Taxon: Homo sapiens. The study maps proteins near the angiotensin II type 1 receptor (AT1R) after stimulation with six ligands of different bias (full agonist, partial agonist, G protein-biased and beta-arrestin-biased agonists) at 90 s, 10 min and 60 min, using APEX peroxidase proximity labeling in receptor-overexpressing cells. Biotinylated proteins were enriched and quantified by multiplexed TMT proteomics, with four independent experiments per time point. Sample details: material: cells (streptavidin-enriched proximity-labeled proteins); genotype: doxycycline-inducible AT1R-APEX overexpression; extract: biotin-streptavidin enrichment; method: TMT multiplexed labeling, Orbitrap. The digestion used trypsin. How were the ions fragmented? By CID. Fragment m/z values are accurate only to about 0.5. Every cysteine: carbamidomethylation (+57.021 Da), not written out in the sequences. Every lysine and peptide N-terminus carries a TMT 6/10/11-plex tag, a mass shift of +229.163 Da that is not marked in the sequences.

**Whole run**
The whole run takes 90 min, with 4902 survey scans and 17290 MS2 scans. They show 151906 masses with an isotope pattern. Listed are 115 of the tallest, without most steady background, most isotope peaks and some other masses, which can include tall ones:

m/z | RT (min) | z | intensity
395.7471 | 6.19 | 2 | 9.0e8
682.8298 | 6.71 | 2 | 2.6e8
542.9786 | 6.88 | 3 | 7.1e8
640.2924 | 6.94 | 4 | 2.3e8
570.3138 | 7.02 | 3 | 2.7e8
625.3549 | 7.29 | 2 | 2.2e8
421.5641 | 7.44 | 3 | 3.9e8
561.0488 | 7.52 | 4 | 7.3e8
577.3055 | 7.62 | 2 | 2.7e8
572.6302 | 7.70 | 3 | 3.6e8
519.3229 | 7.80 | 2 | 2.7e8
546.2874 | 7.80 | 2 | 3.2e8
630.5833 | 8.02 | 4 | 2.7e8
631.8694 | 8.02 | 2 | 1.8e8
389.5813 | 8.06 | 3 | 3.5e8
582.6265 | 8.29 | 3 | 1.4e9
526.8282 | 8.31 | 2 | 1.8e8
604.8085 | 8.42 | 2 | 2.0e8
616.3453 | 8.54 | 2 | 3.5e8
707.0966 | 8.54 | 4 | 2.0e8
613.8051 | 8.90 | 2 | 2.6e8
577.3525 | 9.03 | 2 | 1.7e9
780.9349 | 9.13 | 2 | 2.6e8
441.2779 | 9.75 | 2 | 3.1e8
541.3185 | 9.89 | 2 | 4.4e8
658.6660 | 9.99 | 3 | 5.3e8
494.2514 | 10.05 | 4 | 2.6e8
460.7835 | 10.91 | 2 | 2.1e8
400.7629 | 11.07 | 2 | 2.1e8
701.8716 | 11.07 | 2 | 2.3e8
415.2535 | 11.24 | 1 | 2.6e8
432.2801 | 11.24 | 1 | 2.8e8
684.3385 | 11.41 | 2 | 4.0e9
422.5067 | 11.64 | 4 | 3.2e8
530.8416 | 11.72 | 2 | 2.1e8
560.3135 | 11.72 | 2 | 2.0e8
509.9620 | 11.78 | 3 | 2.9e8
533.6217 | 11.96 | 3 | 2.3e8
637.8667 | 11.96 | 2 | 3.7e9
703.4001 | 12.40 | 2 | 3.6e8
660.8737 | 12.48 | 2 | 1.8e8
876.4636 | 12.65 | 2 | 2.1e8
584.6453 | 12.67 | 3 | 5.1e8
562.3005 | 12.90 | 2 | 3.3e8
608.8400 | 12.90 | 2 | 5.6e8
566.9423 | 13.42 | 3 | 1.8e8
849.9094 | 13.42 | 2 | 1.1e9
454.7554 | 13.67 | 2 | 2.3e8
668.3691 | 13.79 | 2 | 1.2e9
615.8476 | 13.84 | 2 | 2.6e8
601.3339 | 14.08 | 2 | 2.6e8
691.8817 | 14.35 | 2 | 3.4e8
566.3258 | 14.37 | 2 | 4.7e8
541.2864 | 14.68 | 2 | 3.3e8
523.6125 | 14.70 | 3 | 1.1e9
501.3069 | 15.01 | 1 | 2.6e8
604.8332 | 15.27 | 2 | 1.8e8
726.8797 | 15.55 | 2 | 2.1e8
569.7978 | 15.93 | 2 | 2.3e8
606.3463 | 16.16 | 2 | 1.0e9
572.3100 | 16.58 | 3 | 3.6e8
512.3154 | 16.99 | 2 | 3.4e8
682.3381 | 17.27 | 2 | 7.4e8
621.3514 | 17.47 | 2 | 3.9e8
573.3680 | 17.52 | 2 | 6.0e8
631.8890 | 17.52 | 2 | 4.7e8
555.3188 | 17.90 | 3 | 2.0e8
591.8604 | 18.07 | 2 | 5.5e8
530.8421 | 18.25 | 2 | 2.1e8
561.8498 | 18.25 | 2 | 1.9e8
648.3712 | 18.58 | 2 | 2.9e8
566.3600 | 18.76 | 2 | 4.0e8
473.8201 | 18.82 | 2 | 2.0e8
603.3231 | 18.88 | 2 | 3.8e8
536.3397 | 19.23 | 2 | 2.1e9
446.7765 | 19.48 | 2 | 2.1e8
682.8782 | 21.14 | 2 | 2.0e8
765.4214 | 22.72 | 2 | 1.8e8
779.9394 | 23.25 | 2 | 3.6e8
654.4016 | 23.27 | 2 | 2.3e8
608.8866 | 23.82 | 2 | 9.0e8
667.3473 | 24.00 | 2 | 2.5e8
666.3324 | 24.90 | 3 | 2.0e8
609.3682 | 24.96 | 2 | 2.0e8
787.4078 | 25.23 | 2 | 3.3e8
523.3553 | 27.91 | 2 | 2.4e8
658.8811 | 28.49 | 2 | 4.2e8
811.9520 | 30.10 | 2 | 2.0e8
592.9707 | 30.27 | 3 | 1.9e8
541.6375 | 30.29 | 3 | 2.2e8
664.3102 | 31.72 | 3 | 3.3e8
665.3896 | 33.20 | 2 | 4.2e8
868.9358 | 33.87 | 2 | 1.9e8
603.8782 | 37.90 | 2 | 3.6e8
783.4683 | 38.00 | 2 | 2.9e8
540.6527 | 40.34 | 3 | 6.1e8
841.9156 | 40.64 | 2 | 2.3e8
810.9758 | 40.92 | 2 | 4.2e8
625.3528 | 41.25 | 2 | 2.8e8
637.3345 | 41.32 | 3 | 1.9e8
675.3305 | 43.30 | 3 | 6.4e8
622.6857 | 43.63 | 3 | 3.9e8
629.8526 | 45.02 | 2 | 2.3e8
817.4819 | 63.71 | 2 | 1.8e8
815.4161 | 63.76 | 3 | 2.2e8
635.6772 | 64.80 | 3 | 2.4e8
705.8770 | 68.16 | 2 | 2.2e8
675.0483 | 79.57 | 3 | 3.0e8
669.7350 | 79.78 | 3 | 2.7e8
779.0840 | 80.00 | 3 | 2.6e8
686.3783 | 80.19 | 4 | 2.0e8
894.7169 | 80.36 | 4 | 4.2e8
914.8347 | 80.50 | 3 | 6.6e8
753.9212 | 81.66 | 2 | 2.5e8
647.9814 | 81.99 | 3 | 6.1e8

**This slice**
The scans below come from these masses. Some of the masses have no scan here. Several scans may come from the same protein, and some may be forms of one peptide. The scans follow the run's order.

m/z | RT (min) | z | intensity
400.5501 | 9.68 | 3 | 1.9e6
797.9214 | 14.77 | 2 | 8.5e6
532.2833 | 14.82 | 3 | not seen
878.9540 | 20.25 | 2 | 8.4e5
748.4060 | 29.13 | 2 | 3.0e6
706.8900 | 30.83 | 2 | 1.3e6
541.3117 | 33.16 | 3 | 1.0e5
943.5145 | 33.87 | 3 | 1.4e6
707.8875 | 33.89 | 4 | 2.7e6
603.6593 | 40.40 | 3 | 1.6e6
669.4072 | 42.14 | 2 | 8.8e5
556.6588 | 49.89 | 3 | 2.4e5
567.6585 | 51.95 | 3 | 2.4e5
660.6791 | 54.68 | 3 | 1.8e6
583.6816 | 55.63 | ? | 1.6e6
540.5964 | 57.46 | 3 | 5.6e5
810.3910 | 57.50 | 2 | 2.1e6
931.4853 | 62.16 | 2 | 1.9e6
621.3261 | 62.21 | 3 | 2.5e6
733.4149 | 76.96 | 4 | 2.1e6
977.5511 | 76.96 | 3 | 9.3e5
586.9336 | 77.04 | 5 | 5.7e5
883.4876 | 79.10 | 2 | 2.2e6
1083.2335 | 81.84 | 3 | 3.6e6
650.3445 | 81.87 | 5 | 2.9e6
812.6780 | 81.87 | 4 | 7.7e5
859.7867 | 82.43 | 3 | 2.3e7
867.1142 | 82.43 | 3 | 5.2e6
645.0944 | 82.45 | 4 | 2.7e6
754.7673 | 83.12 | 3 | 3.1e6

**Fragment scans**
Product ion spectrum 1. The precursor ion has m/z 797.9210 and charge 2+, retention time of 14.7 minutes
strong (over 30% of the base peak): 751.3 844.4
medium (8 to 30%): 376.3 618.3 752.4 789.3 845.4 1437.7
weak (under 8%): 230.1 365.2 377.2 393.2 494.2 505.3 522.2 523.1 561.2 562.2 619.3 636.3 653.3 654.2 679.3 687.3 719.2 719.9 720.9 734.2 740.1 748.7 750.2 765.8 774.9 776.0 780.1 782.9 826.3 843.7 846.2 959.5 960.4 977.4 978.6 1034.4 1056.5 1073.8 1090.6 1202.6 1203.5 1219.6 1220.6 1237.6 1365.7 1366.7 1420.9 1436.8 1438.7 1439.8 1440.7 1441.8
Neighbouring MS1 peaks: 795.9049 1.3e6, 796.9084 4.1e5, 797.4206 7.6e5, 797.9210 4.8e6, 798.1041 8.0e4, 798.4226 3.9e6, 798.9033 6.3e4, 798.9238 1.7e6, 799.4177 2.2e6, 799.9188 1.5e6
Explained peaks:
376.3 → y1+
377.2 → y1+ isotope
393.2 → b1+
505.3 → y2+
522.2 → b2+
523.1 → b2+ isotope
618.3 → b3-H2O+ or y3+
636.3 → b3+
734.2 → b4-NH3+
751.3 → b4+
752.4 → b4+ isotope
844.4 → y5+
845.4 → y5+ isotope
977.4 → b6+
1090.6 → b7+
1219.6 → b8+
1220.6 → b8+ isotope
Candidate sequences: {"YENDPELEK": "near certain, 99%"}
Protein: Acireductone dioxygenase (ADI1, Q9BV57)

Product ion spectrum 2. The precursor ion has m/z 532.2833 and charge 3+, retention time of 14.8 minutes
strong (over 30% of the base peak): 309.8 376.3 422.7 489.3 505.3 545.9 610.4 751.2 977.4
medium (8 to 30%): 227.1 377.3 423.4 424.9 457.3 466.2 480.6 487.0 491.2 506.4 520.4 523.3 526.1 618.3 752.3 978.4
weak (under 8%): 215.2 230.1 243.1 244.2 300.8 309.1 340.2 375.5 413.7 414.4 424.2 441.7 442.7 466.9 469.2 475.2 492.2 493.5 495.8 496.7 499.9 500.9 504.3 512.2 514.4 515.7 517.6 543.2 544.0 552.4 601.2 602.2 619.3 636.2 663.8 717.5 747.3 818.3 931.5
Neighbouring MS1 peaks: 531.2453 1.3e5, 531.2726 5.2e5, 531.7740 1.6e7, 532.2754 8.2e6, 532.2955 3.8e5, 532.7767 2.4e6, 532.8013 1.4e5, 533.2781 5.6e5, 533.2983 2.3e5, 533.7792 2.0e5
The same neutral mass as scan 1, in a different charge state and at about the same time. Shared peaks include that scan's b3+, b4+, b6+, y1+ and y2+.
Explained peaks:
309.8 → y3++
376.3 → y1+
377.3 → y1+ isotope
422.7 → y5++
424.9 → b5++
489.3 → b6++
504.3 → b2-H2O+
505.3 → y2+
506.4 → y2+ isotope
545.9 → b7++
610.4 → b8++
618.3 → y3+
636.2 → b3+
747.3 → y4+
751.2 → b4+
752.3 → b4+ isotope
977.4 → b6+
978.4 → b6+ isotope
Candidate sequences: {"YENDPELEK": "near certain, 99%"}
Protein: Acireductone dioxygenase (ADI1, Q9BV57)

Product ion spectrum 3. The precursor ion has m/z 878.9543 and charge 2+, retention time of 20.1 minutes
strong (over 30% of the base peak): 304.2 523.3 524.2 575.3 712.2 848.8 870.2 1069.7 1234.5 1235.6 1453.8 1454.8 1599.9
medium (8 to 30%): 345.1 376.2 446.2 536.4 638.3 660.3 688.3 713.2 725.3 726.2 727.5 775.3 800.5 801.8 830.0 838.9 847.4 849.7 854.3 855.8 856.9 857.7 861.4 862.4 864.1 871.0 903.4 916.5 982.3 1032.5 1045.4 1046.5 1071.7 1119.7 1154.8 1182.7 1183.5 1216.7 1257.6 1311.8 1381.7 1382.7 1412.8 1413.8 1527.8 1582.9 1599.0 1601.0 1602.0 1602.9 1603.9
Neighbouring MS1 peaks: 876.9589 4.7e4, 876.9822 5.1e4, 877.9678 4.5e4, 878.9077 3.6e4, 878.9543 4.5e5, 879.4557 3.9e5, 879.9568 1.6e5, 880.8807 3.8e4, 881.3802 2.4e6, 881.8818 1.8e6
Explained peaks:
345.1 → b1+
376.2 → y1+
446.2 → b2+
523.3 → y2+
524.2 → y2+ isotope
575.3 → b3+
638.3 → y3+
660.3 → a4+
688.3 → b4+
725.3 → y4+
726.2 → y4+ isotope
775.3 → b5+
854.3 → y5+
870.2 → parent-H2O++
903.4 → b6+
982.3 → y6+
1032.5 → b7+
1069.7 → y7+
1119.7 → b8+
1182.7 → y8+
1183.5 → y8+ isotope
1216.7 → b9-H2O+
1234.5 → b9+
1235.6 → b9+ isotope
1311.8 → y9+
1381.7 → b10+
1382.7 → b10+ isotope
1412.8 → y10+
1413.8 → y10+ isotope
Candidate sequences: {"DTELSQESDFK": "near certain, 99%"}
Protein: A-kinase anchor protein 5 (AKAP5, P24588)

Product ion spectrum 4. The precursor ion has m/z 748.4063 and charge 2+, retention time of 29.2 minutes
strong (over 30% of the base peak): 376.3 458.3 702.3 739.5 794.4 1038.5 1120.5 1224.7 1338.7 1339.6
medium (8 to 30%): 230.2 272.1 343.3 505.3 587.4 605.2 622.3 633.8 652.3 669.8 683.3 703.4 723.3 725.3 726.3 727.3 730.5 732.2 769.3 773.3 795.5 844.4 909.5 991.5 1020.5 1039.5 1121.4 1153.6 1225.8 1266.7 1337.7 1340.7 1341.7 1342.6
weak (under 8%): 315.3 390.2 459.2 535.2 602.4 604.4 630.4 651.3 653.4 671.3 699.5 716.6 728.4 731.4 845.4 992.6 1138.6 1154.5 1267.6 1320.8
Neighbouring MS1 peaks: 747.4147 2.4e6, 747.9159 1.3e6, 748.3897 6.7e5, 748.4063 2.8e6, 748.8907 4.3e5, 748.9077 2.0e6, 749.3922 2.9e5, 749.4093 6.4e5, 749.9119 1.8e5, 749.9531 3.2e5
Explained peaks:
315.3 → a1+
343.3 → b1+
376.3 → y1+
458.3 → b2+
459.2 → b2+ isotope
505.3 → y2+
587.4 → b3+
652.3 → y3+
653.4 → y3+ isotope
702.3 → b4+
703.4 → b4+ isotope
723.3 → y4+
739.5 → parent-H2O++
773.3 → b5+
794.4 → y5+
795.5 → y5+ isotope
844.4 → b6+
845.4 → b6+ isotope
909.5 → y6+
991.5 → b7+
992.6 → b7+ isotope
1020.5 → y7-H2O+
1038.5 → y7+
1039.5 → y7+ isotope
1120.5 → b8+
1121.4 → b8+ isotope
1153.6 → y8+
1154.5 → y8+ isotope
Candidate sequences: {"LDEDAAFEK": "near certain, 99%"}
Protein: Ankyrin-2 (ANK2, Q01484)

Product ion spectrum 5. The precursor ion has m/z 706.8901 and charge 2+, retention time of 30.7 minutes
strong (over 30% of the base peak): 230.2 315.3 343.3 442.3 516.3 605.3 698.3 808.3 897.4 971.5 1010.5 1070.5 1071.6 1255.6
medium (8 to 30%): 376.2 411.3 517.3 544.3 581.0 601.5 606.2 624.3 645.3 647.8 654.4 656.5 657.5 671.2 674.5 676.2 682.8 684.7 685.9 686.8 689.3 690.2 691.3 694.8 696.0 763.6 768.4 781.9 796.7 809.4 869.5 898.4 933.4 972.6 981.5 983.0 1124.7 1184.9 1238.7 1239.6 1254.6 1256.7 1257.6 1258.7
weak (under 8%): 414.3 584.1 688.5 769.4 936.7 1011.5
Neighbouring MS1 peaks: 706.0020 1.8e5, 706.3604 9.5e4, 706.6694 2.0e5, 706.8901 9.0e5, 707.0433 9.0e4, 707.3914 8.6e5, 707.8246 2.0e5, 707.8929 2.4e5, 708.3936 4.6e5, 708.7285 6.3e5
Explained peaks:
315.3 → a1+
343.3 → b1+
414.3 → a2+
442.3 → b2+
516.3 → y4+
517.3 → y4+ isotope
605.3 → b3+
606.2 → b3+ isotope
645.3 → y5+
698.3 → parent-H2O++
768.4 → b4+
769.4 → b4+ isotope
808.3 → y6+
809.4 → y6+ isotope
869.5 → a5+
897.4 → b5+
898.4 → b5+ isotope
971.5 → y7+
972.6 → y7+ isotope
1010.5 → b6+
1011.5 → b6+ isotope
1070.5 → y8+
1071.6 → y8+ isotope
1124.7 → b7+
1238.7 → b8+
Candidate sequences: {"IVYYELNNR": "near certain, 99%"}
Protein: Mothers against decapentaplegic homolog 5 (SMAD5, Q99717) (or a close relative)

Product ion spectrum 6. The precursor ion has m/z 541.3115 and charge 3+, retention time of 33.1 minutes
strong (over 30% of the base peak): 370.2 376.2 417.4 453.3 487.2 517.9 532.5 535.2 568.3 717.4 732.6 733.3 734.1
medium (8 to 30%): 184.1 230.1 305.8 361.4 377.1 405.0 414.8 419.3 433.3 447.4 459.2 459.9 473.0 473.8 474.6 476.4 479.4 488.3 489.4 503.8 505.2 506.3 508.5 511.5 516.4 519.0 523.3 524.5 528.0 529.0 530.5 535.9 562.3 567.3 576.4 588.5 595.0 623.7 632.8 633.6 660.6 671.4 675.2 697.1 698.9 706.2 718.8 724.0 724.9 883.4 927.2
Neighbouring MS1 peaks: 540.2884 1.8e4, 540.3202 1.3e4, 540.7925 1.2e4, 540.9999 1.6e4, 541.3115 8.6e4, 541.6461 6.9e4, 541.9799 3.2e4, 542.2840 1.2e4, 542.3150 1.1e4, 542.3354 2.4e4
Explained peaks:
376.2 → y1+
453.3 → b6++
459.2 → a2+
476.4 → y6++
487.2 → b2+
488.3 → b2+ isotope
489.4 → y2+
517.9 → b7++
532.5 → y7++
535.2 → parent-H2O+++
567.3 → b8++
568.3 → y8++
588.5 → y3+
632.8 → y9++
671.4 → b4+
717.4 → y4+
Candidate sequences: {"QEAIPDEVIK + a sodium ion in place of a proton (+21.982 Da) (site open)": "very likely, 90%"}
Protein: Insulin-degrading enzyme (IDE, P14735)

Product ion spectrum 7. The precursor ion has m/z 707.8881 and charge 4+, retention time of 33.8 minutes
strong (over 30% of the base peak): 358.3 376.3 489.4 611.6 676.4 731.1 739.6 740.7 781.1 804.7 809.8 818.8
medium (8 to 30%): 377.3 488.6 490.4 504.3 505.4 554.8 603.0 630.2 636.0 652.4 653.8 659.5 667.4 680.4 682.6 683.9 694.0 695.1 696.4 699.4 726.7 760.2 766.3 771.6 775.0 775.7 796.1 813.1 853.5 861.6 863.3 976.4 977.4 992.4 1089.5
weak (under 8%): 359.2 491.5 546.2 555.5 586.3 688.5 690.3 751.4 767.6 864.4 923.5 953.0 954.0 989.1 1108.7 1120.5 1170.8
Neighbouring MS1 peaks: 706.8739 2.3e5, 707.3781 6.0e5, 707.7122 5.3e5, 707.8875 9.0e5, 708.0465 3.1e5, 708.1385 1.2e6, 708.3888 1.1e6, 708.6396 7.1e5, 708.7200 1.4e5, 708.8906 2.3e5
Explained peaks:
358.3 → b1+
376.3 → y1+
377.3 → y1+ isotope
489.4 → y2+
490.4 → y2+ isotope
652.4 → y3+
667.4 → y12-H2O++
676.4 → y12++
680.4 → a5+
739.6 → b12++
804.7 → y14++
853.5 → y6+
923.5 → b7+
953.0 → b17++
1089.5 → b21++
1108.7 → b9+
1170.8 → b22++
Candidate sequences: {"QPGPVTNGQLQQPTTGAASGGYIK": "near certain, 99%"}
Protein: Synaptosomal-associated protein 23 (SNAP23, O00161)

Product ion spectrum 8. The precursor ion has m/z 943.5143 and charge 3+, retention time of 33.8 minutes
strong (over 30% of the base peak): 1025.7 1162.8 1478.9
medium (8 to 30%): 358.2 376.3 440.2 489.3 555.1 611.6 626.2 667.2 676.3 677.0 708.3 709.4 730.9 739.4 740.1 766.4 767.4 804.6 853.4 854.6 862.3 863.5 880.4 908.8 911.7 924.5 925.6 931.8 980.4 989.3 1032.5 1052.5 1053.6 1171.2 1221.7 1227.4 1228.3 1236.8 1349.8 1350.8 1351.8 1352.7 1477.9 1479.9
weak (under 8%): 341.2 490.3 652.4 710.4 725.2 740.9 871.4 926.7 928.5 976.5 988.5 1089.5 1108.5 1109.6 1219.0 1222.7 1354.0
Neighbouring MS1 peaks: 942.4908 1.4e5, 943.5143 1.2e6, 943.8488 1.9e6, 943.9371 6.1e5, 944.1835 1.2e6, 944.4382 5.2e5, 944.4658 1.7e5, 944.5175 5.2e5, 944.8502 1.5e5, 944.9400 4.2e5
The same neutral mass as scan 7, in a different charge state and at about the same time. Recurring here: that scan's b12++, b21++, y1+, y2+, y3+, y6+, y12++ and y14++.
Explained peaks:
358.2 → b1+
376.3 → y1+
489.3 → y2+
490.3 → y2+ isotope
652.4 → y3+
676.3 → y12++
708.3 → b5+
709.4 → y4+
710.4 → y4+ isotope
739.4 → b12++
766.4 → y5+
767.4 → y5+ isotope
804.6 → y14++
853.4 → y6+
924.5 → y7+
925.6 → y7+ isotope
980.4 → b8+
988.5 → b18++
1032.5 → b19++
1052.5 → y9+
1053.6 → y9+ isotope
1089.5 → b21++
1108.5 → b9+
1221.7 → b10+
1222.7 → b10+ isotope
1227.4 → b23++ or y23-H2O++
1349.8 → b11+
1351.8 → y12+
1352.7 → y12+ isotope
Candidate sequences: {"QPGPVTNGQLQQPTTGAASGGYIK": "near certain, 99%"}
Protein: Synaptosomal-associated protein 23 (SNAP23, O00161)

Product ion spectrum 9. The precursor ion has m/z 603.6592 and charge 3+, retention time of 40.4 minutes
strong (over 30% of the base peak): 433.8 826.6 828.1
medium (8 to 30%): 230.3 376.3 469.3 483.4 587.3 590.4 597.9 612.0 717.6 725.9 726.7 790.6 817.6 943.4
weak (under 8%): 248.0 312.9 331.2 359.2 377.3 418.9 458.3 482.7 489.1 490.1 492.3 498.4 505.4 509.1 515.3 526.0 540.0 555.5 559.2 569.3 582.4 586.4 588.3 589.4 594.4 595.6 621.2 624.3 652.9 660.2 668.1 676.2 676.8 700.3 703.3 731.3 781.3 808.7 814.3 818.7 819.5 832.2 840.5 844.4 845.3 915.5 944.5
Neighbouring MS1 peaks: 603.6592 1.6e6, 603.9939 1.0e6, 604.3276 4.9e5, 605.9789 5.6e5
Explained peaks: -
Candidate sequences: not identified

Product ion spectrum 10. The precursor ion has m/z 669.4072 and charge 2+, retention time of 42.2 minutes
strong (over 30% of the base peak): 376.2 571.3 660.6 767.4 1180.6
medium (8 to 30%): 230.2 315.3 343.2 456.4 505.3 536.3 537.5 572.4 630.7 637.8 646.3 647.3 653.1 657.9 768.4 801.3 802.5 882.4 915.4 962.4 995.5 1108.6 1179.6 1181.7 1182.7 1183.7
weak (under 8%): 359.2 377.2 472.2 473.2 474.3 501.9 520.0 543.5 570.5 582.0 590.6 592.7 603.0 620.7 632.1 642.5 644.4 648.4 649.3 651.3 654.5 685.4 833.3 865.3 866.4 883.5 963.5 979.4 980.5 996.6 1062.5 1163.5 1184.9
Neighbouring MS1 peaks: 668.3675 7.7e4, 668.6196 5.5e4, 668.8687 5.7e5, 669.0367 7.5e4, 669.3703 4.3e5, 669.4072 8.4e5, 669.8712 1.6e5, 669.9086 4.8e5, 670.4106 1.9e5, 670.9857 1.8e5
Explained peaks:
315.3 → a1+
343.2 → b1+
359.2 → y1-NH3+
376.2 → y1+
377.2 → y1+ isotope
456.4 → b2+
505.3 → y2+
543.5 → a3+
571.3 → b3+
572.4 → b3+ isotope
651.3 → y3-NH3+
660.6 → parent-H2O++
767.4 → y4+
768.4 → y4+ isotope
833.3 → b5+
882.4 → y5+
883.5 → y5+ isotope
962.4 → b6+
963.5 → b6+ isotope
995.5 → y6+
996.6 → y6+ isotope
Candidate sequences: {"LLDVYEK": "very likely, 90%"}
Protein: F-box only protein 17 (FBXO17, Q96EF6)

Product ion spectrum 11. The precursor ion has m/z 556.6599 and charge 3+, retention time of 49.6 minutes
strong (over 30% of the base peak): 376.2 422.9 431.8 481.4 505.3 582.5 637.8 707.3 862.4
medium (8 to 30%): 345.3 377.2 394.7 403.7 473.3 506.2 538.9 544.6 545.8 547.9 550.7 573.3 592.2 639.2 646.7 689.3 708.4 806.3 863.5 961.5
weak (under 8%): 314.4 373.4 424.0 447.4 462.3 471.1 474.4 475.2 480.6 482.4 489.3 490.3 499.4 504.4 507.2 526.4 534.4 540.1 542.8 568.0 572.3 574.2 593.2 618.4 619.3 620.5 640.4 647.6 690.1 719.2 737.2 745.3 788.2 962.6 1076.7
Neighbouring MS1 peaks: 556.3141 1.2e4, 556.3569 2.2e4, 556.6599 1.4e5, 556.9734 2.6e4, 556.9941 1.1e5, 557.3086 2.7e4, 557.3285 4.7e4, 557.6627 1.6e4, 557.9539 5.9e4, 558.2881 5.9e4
Explained peaks:
376.2 → y1+
377.2 → y1+ isotope
394.7 → y5-H2O++
403.7 → y5++
422.9 → b6-H2O++
431.8 → b6++
481.4 → b7++
505.3 → y2+
538.9 → b8++
550.7 → parent-H2O+++
582.5 → b9++
592.2 → y3+
593.2 → y3+ isotope
637.8 → b10-H2O++
646.7 → b10++
689.3 → y4-H2O+
707.3 → y4+
708.4 → y4+ isotope
745.3 → b5-H2O+
806.3 → y5+
862.4 → b6+
863.5 → b6+ isotope
961.5 → b7+
962.6 → b7+ isotope
Candidate sequences: {"YILGSVVDSEK": "near certain, 99%"}
Protein: Rho guanine nucleotide exchange factor 10 (ARHGEF10, O15013)

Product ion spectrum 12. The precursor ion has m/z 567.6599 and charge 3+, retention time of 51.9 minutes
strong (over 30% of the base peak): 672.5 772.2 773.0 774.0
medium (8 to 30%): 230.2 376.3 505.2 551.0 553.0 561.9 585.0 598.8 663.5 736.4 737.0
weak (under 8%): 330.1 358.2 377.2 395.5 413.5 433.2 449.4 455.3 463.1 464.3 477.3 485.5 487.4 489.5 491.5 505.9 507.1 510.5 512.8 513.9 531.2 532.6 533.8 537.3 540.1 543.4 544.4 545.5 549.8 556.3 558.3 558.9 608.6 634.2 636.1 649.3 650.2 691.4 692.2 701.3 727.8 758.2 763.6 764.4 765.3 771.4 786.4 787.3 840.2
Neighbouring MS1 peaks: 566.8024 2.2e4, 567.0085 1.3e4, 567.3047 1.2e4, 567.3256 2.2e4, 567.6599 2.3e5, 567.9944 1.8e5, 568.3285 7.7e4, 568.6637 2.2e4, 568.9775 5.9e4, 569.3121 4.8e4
Explained peaks: -
Candidate sequences: unidentified

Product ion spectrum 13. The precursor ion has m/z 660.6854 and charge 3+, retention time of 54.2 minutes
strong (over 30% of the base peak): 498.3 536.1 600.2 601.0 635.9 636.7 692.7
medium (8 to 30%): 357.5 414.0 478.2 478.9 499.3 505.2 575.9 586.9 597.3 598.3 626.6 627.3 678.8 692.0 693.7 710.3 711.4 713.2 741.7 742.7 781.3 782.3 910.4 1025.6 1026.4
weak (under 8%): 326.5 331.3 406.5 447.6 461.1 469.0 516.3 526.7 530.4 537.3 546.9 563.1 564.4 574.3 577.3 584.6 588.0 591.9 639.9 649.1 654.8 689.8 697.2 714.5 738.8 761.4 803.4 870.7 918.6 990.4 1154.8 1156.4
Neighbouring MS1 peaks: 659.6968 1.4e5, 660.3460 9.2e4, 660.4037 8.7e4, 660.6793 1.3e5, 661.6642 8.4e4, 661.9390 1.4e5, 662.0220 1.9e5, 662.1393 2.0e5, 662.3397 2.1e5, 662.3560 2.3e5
Explained peaks:
414.0 → b5++
461.1 → b2+
478.2 → b6++
498.3 → y4+
499.3 → y4+ isotope
536.1 → b7++
575.9 → b3+
597.3 → y5+
598.3 → y5+ isotope
600.2 → b8++
635.9 → b9++
692.7 → b10++
710.3 → y6+
713.2 → b4+
741.7 → b11++
781.3 → y7+ or b12-H2O++
910.4 → y8+
1025.6 → y9+
Candidate sequences: {"CADHLEDEALVPILR": "near certain, 99%"}
Protein: Acetyl-CoA carboxylase 2 (ACACB, O00763)

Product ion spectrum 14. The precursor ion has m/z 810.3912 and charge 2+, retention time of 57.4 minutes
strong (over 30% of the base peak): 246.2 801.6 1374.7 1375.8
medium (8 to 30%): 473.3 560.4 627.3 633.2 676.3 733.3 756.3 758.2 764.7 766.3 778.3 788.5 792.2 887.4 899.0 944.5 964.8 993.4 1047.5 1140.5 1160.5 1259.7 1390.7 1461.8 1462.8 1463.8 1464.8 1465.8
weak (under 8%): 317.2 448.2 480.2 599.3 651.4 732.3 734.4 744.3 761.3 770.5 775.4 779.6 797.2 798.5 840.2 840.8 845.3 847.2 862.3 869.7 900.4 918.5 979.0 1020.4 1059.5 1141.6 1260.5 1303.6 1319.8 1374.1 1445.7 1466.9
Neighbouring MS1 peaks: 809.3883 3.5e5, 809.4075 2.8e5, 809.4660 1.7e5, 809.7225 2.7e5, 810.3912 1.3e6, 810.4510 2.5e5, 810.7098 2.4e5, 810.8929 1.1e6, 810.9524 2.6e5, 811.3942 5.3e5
Explained peaks:
246.2 → y2+
317.2 → b1+
480.2 → b2+
599.3 → a3+
627.3 → b3+
733.3 → y6+
734.4 → y6+ isotope
758.2 → b4+
801.6 → parent-H2O++
845.3 → y7-NH3+
862.3 → y7+
887.4 → b5+
993.4 → y8+
1047.5 → b6+
1140.5 → y9+
1141.6 → y9+ isotope
1160.5 → b7+
1259.7 → b8+
1260.5 → b8+ isotope
1303.6 → y10+
1374.7 → b9+
1375.8 → b9+ isotope
1445.7 → b10+
Candidate sequences: {"SYFMECLVDAR": "near certain, 99%"}
Protein: Liprin-alpha-1 (PPFIA1, Q13136) (or a close relative)

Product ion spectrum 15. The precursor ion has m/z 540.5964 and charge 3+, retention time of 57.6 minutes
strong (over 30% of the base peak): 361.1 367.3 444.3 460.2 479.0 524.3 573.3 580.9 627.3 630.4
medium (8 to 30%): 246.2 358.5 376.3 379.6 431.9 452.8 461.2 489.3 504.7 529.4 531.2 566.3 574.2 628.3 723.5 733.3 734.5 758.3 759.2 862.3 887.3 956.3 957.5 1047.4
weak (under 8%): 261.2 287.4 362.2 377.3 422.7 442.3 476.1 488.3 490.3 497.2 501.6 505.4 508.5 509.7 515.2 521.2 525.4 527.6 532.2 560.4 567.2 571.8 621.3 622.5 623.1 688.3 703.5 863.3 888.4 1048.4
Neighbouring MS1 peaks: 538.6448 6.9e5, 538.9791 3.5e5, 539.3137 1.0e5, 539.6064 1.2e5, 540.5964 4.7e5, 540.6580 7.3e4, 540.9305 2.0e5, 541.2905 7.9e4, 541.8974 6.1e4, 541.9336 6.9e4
Same neutral mass as scan 14, in a different charge state and at about the same time. The peaks in common include that scan's b3+, b4+, b5+, b6+, y2+, y6+ and y7+.
Explained peaks:
246.2 → y2+
361.1 → y3+
362.2 → y3+ isotope
367.3 → y6++
379.6 → b4++
422.7 → y7-H2O++
431.9 → y7++
444.3 → b5++
460.2 → y4+
461.2 → y4+ isotope
497.2 → y8++
515.2 → b6-H2O++
524.3 → b6++
571.8 → b7-H2O++
573.3 → y5+
574.2 → y5+ isotope
580.9 → b7++
621.3 → b8-H2O++
627.3 → b3+
628.3 → b3+ isotope
630.4 → b8++
723.5 → b10++
733.3 → y6+
758.3 → b4+
759.2 → b4+ isotope
862.3 → y7+
863.3 → y7+ isotope
887.3 → b5+
888.4 → b5+ isotope
1047.4 → b6+
1048.4 → b6+ isotope
Candidate sequences: {"SYFMECLVDAR": "near certain, 99%"}
Protein: Liprin-alpha-1 (PPFIA1, Q13136) (or a close relative)

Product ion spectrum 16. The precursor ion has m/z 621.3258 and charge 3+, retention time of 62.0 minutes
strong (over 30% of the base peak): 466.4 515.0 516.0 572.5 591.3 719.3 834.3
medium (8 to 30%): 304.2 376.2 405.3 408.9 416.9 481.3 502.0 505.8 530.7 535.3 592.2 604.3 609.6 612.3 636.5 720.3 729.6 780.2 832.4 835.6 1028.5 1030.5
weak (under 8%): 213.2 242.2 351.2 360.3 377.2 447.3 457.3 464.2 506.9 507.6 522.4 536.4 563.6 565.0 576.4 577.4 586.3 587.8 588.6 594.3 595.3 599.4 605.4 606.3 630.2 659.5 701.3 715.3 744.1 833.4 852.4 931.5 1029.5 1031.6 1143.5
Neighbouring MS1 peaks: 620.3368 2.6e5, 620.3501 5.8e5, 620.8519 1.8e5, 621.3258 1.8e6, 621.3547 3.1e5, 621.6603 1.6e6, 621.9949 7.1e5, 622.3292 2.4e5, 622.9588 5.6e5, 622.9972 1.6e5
Explained peaks:
304.2 → y2+
405.3 → y3+
416.9 → y6++
464.2 → b2+
466.4 → y7++ or b7++
505.8 → y8-H2O++
515.0 → y8++
535.3 → b3+
536.4 → b3+ isotope
572.5 → y9++ or b9++
591.3 → y4+
592.2 → y4+ isotope
594.3 → a4+
604.3 → b4-H2O+
605.4 → b4-H2O+ isotope
636.5 → b10++
719.3 → y5+
720.3 → y5+ isotope
729.6 → b11++
780.2 → b12++
832.4 → y6+
833.4 → y6+ isotope
834.3 → b6+
1028.5 → y8+
1029.5 → y8+ isotope
1030.5 → b8+
1031.6 → b8+ isotope
Candidate sequences: {"FSASPDPVLQWTER": "near certain, 99%"}
Protein: F-box only protein 17 (FBXO17, Q96EF6)

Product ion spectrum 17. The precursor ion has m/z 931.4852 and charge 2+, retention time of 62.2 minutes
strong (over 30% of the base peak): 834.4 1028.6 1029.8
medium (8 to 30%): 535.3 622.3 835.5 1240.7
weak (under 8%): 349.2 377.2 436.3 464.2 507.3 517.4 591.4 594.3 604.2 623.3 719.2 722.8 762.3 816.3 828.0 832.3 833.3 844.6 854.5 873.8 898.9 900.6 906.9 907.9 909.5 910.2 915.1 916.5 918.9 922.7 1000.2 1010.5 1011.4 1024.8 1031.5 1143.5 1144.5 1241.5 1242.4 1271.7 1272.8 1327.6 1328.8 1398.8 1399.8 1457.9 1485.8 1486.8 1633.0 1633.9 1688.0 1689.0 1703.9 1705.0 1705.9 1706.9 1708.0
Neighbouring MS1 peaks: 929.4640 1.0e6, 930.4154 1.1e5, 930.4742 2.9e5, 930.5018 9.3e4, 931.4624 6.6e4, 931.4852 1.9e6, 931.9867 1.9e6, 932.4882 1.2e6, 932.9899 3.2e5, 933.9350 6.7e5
Same neutral mass as scan 16, in a different charge state and at about the same time. Recurring here: scan 16's b2+, b3+, b6+, y4+, y6+ and y8+.
Explained peaks:
349.2 → a1+
377.2 → b1+
464.2 → b2+
507.3 → a3+
535.3 → b3+
591.4 → y4+
594.3 → a4+
622.3 → b4+
623.3 → b4+ isotope
816.3 → b6-H2O+
832.3 → y6+
834.4 → b6+
835.5 → b6+ isotope
922.7 → parent-H2O++
1028.6 → y8+
1240.7 → y10+
1241.5 → y10+ isotope
1271.7 → b10+
1272.8 → b10+ isotope
1327.6 → y11+
1328.8 → y11+ isotope
1398.8 → y12+
1399.8 → y12+ isotope
1457.9 → b11+
1485.8 → y13+
1486.8 → y13+ isotope
1688.0 → b13+
1689.0 → b13+ isotope
Candidate sequences: {"FSASPDPVLQWTER": "near certain, 99%"}
Protein: F-box only protein 17 (FBXO17, Q96EF6)

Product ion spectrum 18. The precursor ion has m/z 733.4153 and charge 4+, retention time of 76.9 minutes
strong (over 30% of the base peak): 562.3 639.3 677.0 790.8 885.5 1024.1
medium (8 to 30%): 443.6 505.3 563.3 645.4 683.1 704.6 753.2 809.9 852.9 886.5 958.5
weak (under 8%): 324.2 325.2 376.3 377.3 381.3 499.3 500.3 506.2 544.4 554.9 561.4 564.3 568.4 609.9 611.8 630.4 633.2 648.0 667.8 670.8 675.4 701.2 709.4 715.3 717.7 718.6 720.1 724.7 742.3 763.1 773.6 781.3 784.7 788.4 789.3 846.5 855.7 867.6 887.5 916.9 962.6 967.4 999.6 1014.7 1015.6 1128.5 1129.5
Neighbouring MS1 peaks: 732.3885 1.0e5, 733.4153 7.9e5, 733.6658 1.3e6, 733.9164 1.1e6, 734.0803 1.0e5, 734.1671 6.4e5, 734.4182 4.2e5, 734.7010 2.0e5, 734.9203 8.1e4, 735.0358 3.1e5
Explained peaks:
376.3 → y1+
377.3 → y1+ isotope
443.6 → y6++
505.3 → y2+
506.2 → y2+ isotope
554.9 → b8++
562.3 → y3+
648.0 → b10++
675.4 → y4+
704.6 → b11++
753.2 → b12++
809.9 → y13-H2O++
852.9 → b14++
885.5 → y6+
886.5 → y6+ isotope
958.5 → b16-NH3++ or b16-H2O++
1014.7 → b17-H2O++
1128.5 → b19++
Candidate sequences: {"VHPAEPFTGELPAQQTLPILGEK": "near certain, 99%"}
Protein: Acetyl-CoA carboxylase 2 (ACACB, O00763)

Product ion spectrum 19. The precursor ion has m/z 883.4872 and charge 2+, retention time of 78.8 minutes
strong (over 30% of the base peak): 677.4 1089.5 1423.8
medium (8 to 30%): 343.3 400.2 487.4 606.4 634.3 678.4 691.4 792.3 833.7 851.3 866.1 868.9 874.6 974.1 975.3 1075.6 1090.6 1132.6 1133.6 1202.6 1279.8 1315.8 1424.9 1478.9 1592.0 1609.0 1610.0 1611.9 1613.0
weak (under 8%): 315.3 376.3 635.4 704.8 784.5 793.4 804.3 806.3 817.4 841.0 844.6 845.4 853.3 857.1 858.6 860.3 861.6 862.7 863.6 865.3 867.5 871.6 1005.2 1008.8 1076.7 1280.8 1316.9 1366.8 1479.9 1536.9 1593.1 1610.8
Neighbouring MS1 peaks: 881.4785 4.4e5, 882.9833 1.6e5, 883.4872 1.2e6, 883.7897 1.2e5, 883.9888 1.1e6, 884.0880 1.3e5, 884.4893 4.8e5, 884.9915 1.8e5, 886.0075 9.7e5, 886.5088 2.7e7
Explained peaks:
315.3 → a1+
343.3 → b1+
400.2 → b2+
487.4 → b3+
606.4 → a4+
634.3 → b4+
635.4 → b4+ isotope
677.4 → y5+
678.4 → y5+ isotope
691.4 → b5+
792.3 → y6+
793.4 → y6+ isotope
817.4 → a7+
874.6 → parent-H2O++
1075.6 → y9+
1076.7 → y9+ isotope
1089.5 → b9+
1090.6 → b9+ isotope
1132.6 → y10+
1133.6 → y10+ isotope
1202.6 → b10+
1279.8 → y11+
1280.8 → y11+ isotope
1315.8 → b11+
1316.9 → b11+ isotope
1366.8 → y12+
1423.8 → y13+
1424.9 → y13+ isotope
1478.9 → b12+
1479.9 → b12+ isotope
1592.0 → b13+
1593.1 → b13+ isotope
Candidate sequences: {"IGSFGPGEDLLYLR": "near certain, 99%"}
Protein: Acetyl-CoA carboxylase 2 (ACACB, O00763)

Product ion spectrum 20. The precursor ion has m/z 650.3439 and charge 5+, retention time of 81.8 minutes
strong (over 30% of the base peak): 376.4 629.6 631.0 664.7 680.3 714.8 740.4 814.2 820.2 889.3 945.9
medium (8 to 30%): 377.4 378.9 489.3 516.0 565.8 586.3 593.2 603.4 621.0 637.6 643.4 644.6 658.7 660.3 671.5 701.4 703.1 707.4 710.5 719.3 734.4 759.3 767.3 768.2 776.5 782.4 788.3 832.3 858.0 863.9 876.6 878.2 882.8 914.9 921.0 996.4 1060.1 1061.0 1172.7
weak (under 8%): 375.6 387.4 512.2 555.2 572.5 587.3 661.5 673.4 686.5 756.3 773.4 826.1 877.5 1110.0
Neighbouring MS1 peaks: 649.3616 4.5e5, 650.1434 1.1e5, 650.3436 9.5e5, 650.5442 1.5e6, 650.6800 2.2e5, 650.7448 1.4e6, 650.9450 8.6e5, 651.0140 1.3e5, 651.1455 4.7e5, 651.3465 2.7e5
Explained peaks:
376.4 → y1+
377.4 → y1+ isotope
387.4 → y5++
489.3 → y2+
586.3 → y3-NH3+
603.4 → y3+
629.6 → y10++
637.6 → b9++
643.4 → y4-NH3+
644.6 → y4-NH3+ isotope
660.3 → y4+
661.5 → y4+ isotope
673.4 → b4+
703.1 → b10++
756.3 → y5-NH3+
767.3 → b11++
773.4 → y5+
832.3 → b12++
858.0 → y14++
889.3 → b13++
945.9 → b14++
996.4 → b15++
1060.1 → b16++
1172.7 → b19-H2O++
Candidate sequences: {"ITNDAREDEMEENLTQVGSILGNLK": "near certain, 99%"}
Protein: Synaptosomal-associated protein 23 (SNAP23, O00161)

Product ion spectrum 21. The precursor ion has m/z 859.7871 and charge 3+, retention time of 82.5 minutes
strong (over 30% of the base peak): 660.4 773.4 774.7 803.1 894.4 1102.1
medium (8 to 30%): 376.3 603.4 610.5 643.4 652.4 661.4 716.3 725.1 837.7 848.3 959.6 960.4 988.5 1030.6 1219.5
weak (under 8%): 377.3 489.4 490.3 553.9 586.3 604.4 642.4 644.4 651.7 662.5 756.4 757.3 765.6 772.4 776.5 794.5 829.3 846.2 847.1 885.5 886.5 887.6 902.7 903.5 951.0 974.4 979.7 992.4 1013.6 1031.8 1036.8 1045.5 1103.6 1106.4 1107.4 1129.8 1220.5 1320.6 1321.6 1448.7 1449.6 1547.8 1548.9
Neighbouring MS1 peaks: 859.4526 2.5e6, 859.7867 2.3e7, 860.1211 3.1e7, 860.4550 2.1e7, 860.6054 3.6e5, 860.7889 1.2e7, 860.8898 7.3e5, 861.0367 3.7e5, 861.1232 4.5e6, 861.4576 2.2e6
Relative to scan 20, the neutral mass is about 670.34 Da lighter. The peaks in common include scan 20's y1+, y2+, y4+ and y5+. Moved by the same mass, divided by the ion's charge: scan 20's b14++ to 610.5 (b8++ here), b16++ to 725.1 (b10++ here).
Explained peaks:
376.3 → y1+
377.3 → y1+ isotope
489.4 → y2+
490.3 → y2+ isotope
603.4 → y3+ or b3+
610.5 → b8++
642.4 → y4-H2O+
643.4 → y4-NH3+
644.4 → y4-NH3+ isotope
660.4 → y4+
661.4 → y4+ isotope
716.3 → b4-H2O+ or b10-H2O++
725.1 → b10++
773.4 → y5+
774.7 → b11++
803.1 → b12++
894.4 → b14-H2O++
959.6 → b15++
974.4 → b6-H2O+
988.5 → y16++ or b16++
992.4 → b6+
1013.6 → y8-NH3+
1030.6 → y8+
1106.4 → b7+
1129.8 → y9+
1219.5 → b8+
1220.5 → b8+ isotope
1320.6 → b9+
1321.6 → b9+ isotope
1448.7 → b10+
1547.8 → b11+
Candidate sequences: {"EDEMEENLTQVGSILGNLK": "near certain, 99%"}
Protein: Synaptosomal-associated protein 23 (SNAP23, O00161)

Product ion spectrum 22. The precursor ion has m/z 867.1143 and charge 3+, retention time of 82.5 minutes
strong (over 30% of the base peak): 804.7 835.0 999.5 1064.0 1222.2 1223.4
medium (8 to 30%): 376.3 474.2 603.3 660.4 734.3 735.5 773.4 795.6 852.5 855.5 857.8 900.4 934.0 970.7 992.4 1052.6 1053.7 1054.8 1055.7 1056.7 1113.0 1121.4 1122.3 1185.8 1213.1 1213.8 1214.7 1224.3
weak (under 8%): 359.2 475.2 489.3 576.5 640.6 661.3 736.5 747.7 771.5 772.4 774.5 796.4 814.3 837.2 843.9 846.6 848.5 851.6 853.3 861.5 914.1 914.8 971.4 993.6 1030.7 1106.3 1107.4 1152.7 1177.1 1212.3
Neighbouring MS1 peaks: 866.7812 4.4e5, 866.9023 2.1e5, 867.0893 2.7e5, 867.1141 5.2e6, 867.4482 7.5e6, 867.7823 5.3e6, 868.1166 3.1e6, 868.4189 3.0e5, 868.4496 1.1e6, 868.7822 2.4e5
Explained peaks: -
Candidate sequences: not identified

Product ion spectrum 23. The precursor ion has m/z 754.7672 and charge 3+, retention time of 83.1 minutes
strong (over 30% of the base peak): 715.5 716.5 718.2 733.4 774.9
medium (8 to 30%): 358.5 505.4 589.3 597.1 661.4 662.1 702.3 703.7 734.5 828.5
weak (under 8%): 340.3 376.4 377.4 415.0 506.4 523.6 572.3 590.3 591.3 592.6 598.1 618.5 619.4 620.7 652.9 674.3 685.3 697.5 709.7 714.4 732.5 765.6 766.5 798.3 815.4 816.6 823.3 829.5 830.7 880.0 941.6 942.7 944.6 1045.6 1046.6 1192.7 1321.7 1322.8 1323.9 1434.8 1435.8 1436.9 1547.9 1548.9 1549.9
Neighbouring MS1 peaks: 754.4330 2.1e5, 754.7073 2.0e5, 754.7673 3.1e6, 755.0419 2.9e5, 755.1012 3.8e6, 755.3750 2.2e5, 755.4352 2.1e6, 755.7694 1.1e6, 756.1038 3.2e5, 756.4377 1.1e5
Explained peaks:
358.5 → y4++ or y1-H2O+
376.4 → y1+
377.4 → y1+ isotope
415.0 → y5++
505.4 → y2+
506.4 → y2+ isotope
597.1 → b8++
618.5 → y3+
619.4 → y3+ isotope
661.4 → b9++
697.5 → y4-H2O+
715.5 → y4+
716.5 → y4+ isotope
718.2 → b10++
733.4 → b4+
734.5 → b4+ isotope
774.9 → b11++
823.3 → b12++
828.5 → y5+
829.5 → y5+ isotope
941.6 → y6+
942.7 → y6+ isotope
1045.6 → b7+
1046.6 → b7+ isotope
1192.7 → b8+
1321.7 → b9+
1434.8 → b10+
1547.9 → b11+
Candidate sequences: {"NEFIPTNFEILPLEK": "near certain, 99%"}
Protein: Insulin-degrading enzyme (IDE, P14735)

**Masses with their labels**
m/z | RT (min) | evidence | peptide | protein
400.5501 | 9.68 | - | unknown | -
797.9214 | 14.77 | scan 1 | YENDPELEK | ADI1
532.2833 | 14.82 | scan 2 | YENDPELEK | ADI1
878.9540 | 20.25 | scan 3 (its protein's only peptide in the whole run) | DTELSQESDFK | AKAP5 (rests on one peptide)
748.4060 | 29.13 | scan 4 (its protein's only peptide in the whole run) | LDEDAAFEK | ANK2 (rests on one peptide)
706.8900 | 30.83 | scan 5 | IVYYELNNR | SMAD5 (or a close relative)
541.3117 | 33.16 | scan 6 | QEAIPDEVIK and a sodium ion in place of a proton (+21.982 Da), position not fixed by the fragments | IDE
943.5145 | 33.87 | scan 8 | QPGPVTNGQLQQPTTGAASGGYIK | SNAP23
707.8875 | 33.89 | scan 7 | QPGPVTNGQLQQPTTGAASGGYIK | SNAP23
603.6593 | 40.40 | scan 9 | unknown | -
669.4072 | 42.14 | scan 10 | LLDVYEK | FBXO17
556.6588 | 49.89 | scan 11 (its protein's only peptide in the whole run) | YILGSVVDSEK | ARHGEF10 (rests on one peptide)
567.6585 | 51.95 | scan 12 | unknown | -
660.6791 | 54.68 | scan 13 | CADHLEDEALVPILR | ACACB
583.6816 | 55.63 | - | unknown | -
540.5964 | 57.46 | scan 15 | SYFMECLVDAR | PPFIA1 (or a close relative)
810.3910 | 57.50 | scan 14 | SYFMECLVDAR | PPFIA1 (or a close relative)
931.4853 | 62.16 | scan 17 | FSASPDPVLQWTER | FBXO17
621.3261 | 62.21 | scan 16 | FSASPDPVLQWTER | FBXO17
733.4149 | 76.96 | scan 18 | VHPAEPFTGELPAQQTLPILGEK | ACACB
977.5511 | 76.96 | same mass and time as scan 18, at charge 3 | VHPAEPFTGELPAQQTLPILGEK | ACACB
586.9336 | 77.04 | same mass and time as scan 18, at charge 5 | VHPAEPFTGELPAQQTLPILGEK | ACACB
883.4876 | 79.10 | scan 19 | IGSFGPGEDLLYLR | ACACB
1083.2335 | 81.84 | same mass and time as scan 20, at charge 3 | ITNDAREDEMEENLTQVGSILGNLK | SNAP23
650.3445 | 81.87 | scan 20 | ITNDAREDEMEENLTQVGSILGNLK | SNAP23
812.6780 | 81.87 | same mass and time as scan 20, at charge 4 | ITNDAREDEMEENLTQVGSILGNLK | SNAP23
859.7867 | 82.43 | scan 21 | EDEMEENLTQVGSILGNLK | SNAP23
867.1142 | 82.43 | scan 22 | unknown | -
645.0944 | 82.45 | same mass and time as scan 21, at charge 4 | EDEMEENLTQVGSILGNLK | SNAP23
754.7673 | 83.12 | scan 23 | NEFIPTNFEILPLEK | IDE

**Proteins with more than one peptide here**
- Scans 6 and 23: 2 peptides of Insulin-degrading enzyme (IDE, P14735). These scans cover residues 502-511 and 528-542 of its 1019 residues.
- Scans 7, 8, 20 and 21: 3 peptides of Synaptosomal-associated protein 23 (SNAP23, O00161). These scans cover residues 118-141 and 143-167 of its 211 residues.
- Scans 10, 16 and 17: 2 peptides of F-box only protein 17 (FBXO17, Q96EF6). These scans cover residues 203-209 and 214-227 of its 278 residues.
- Scans 13, 18 and 19: 3 peptides of Acetyl-CoA carboxylase 2 (ACACB, O00763). These scans cover residues 969-991, 1429-1443 and 1799-1812 of its 2458 residues.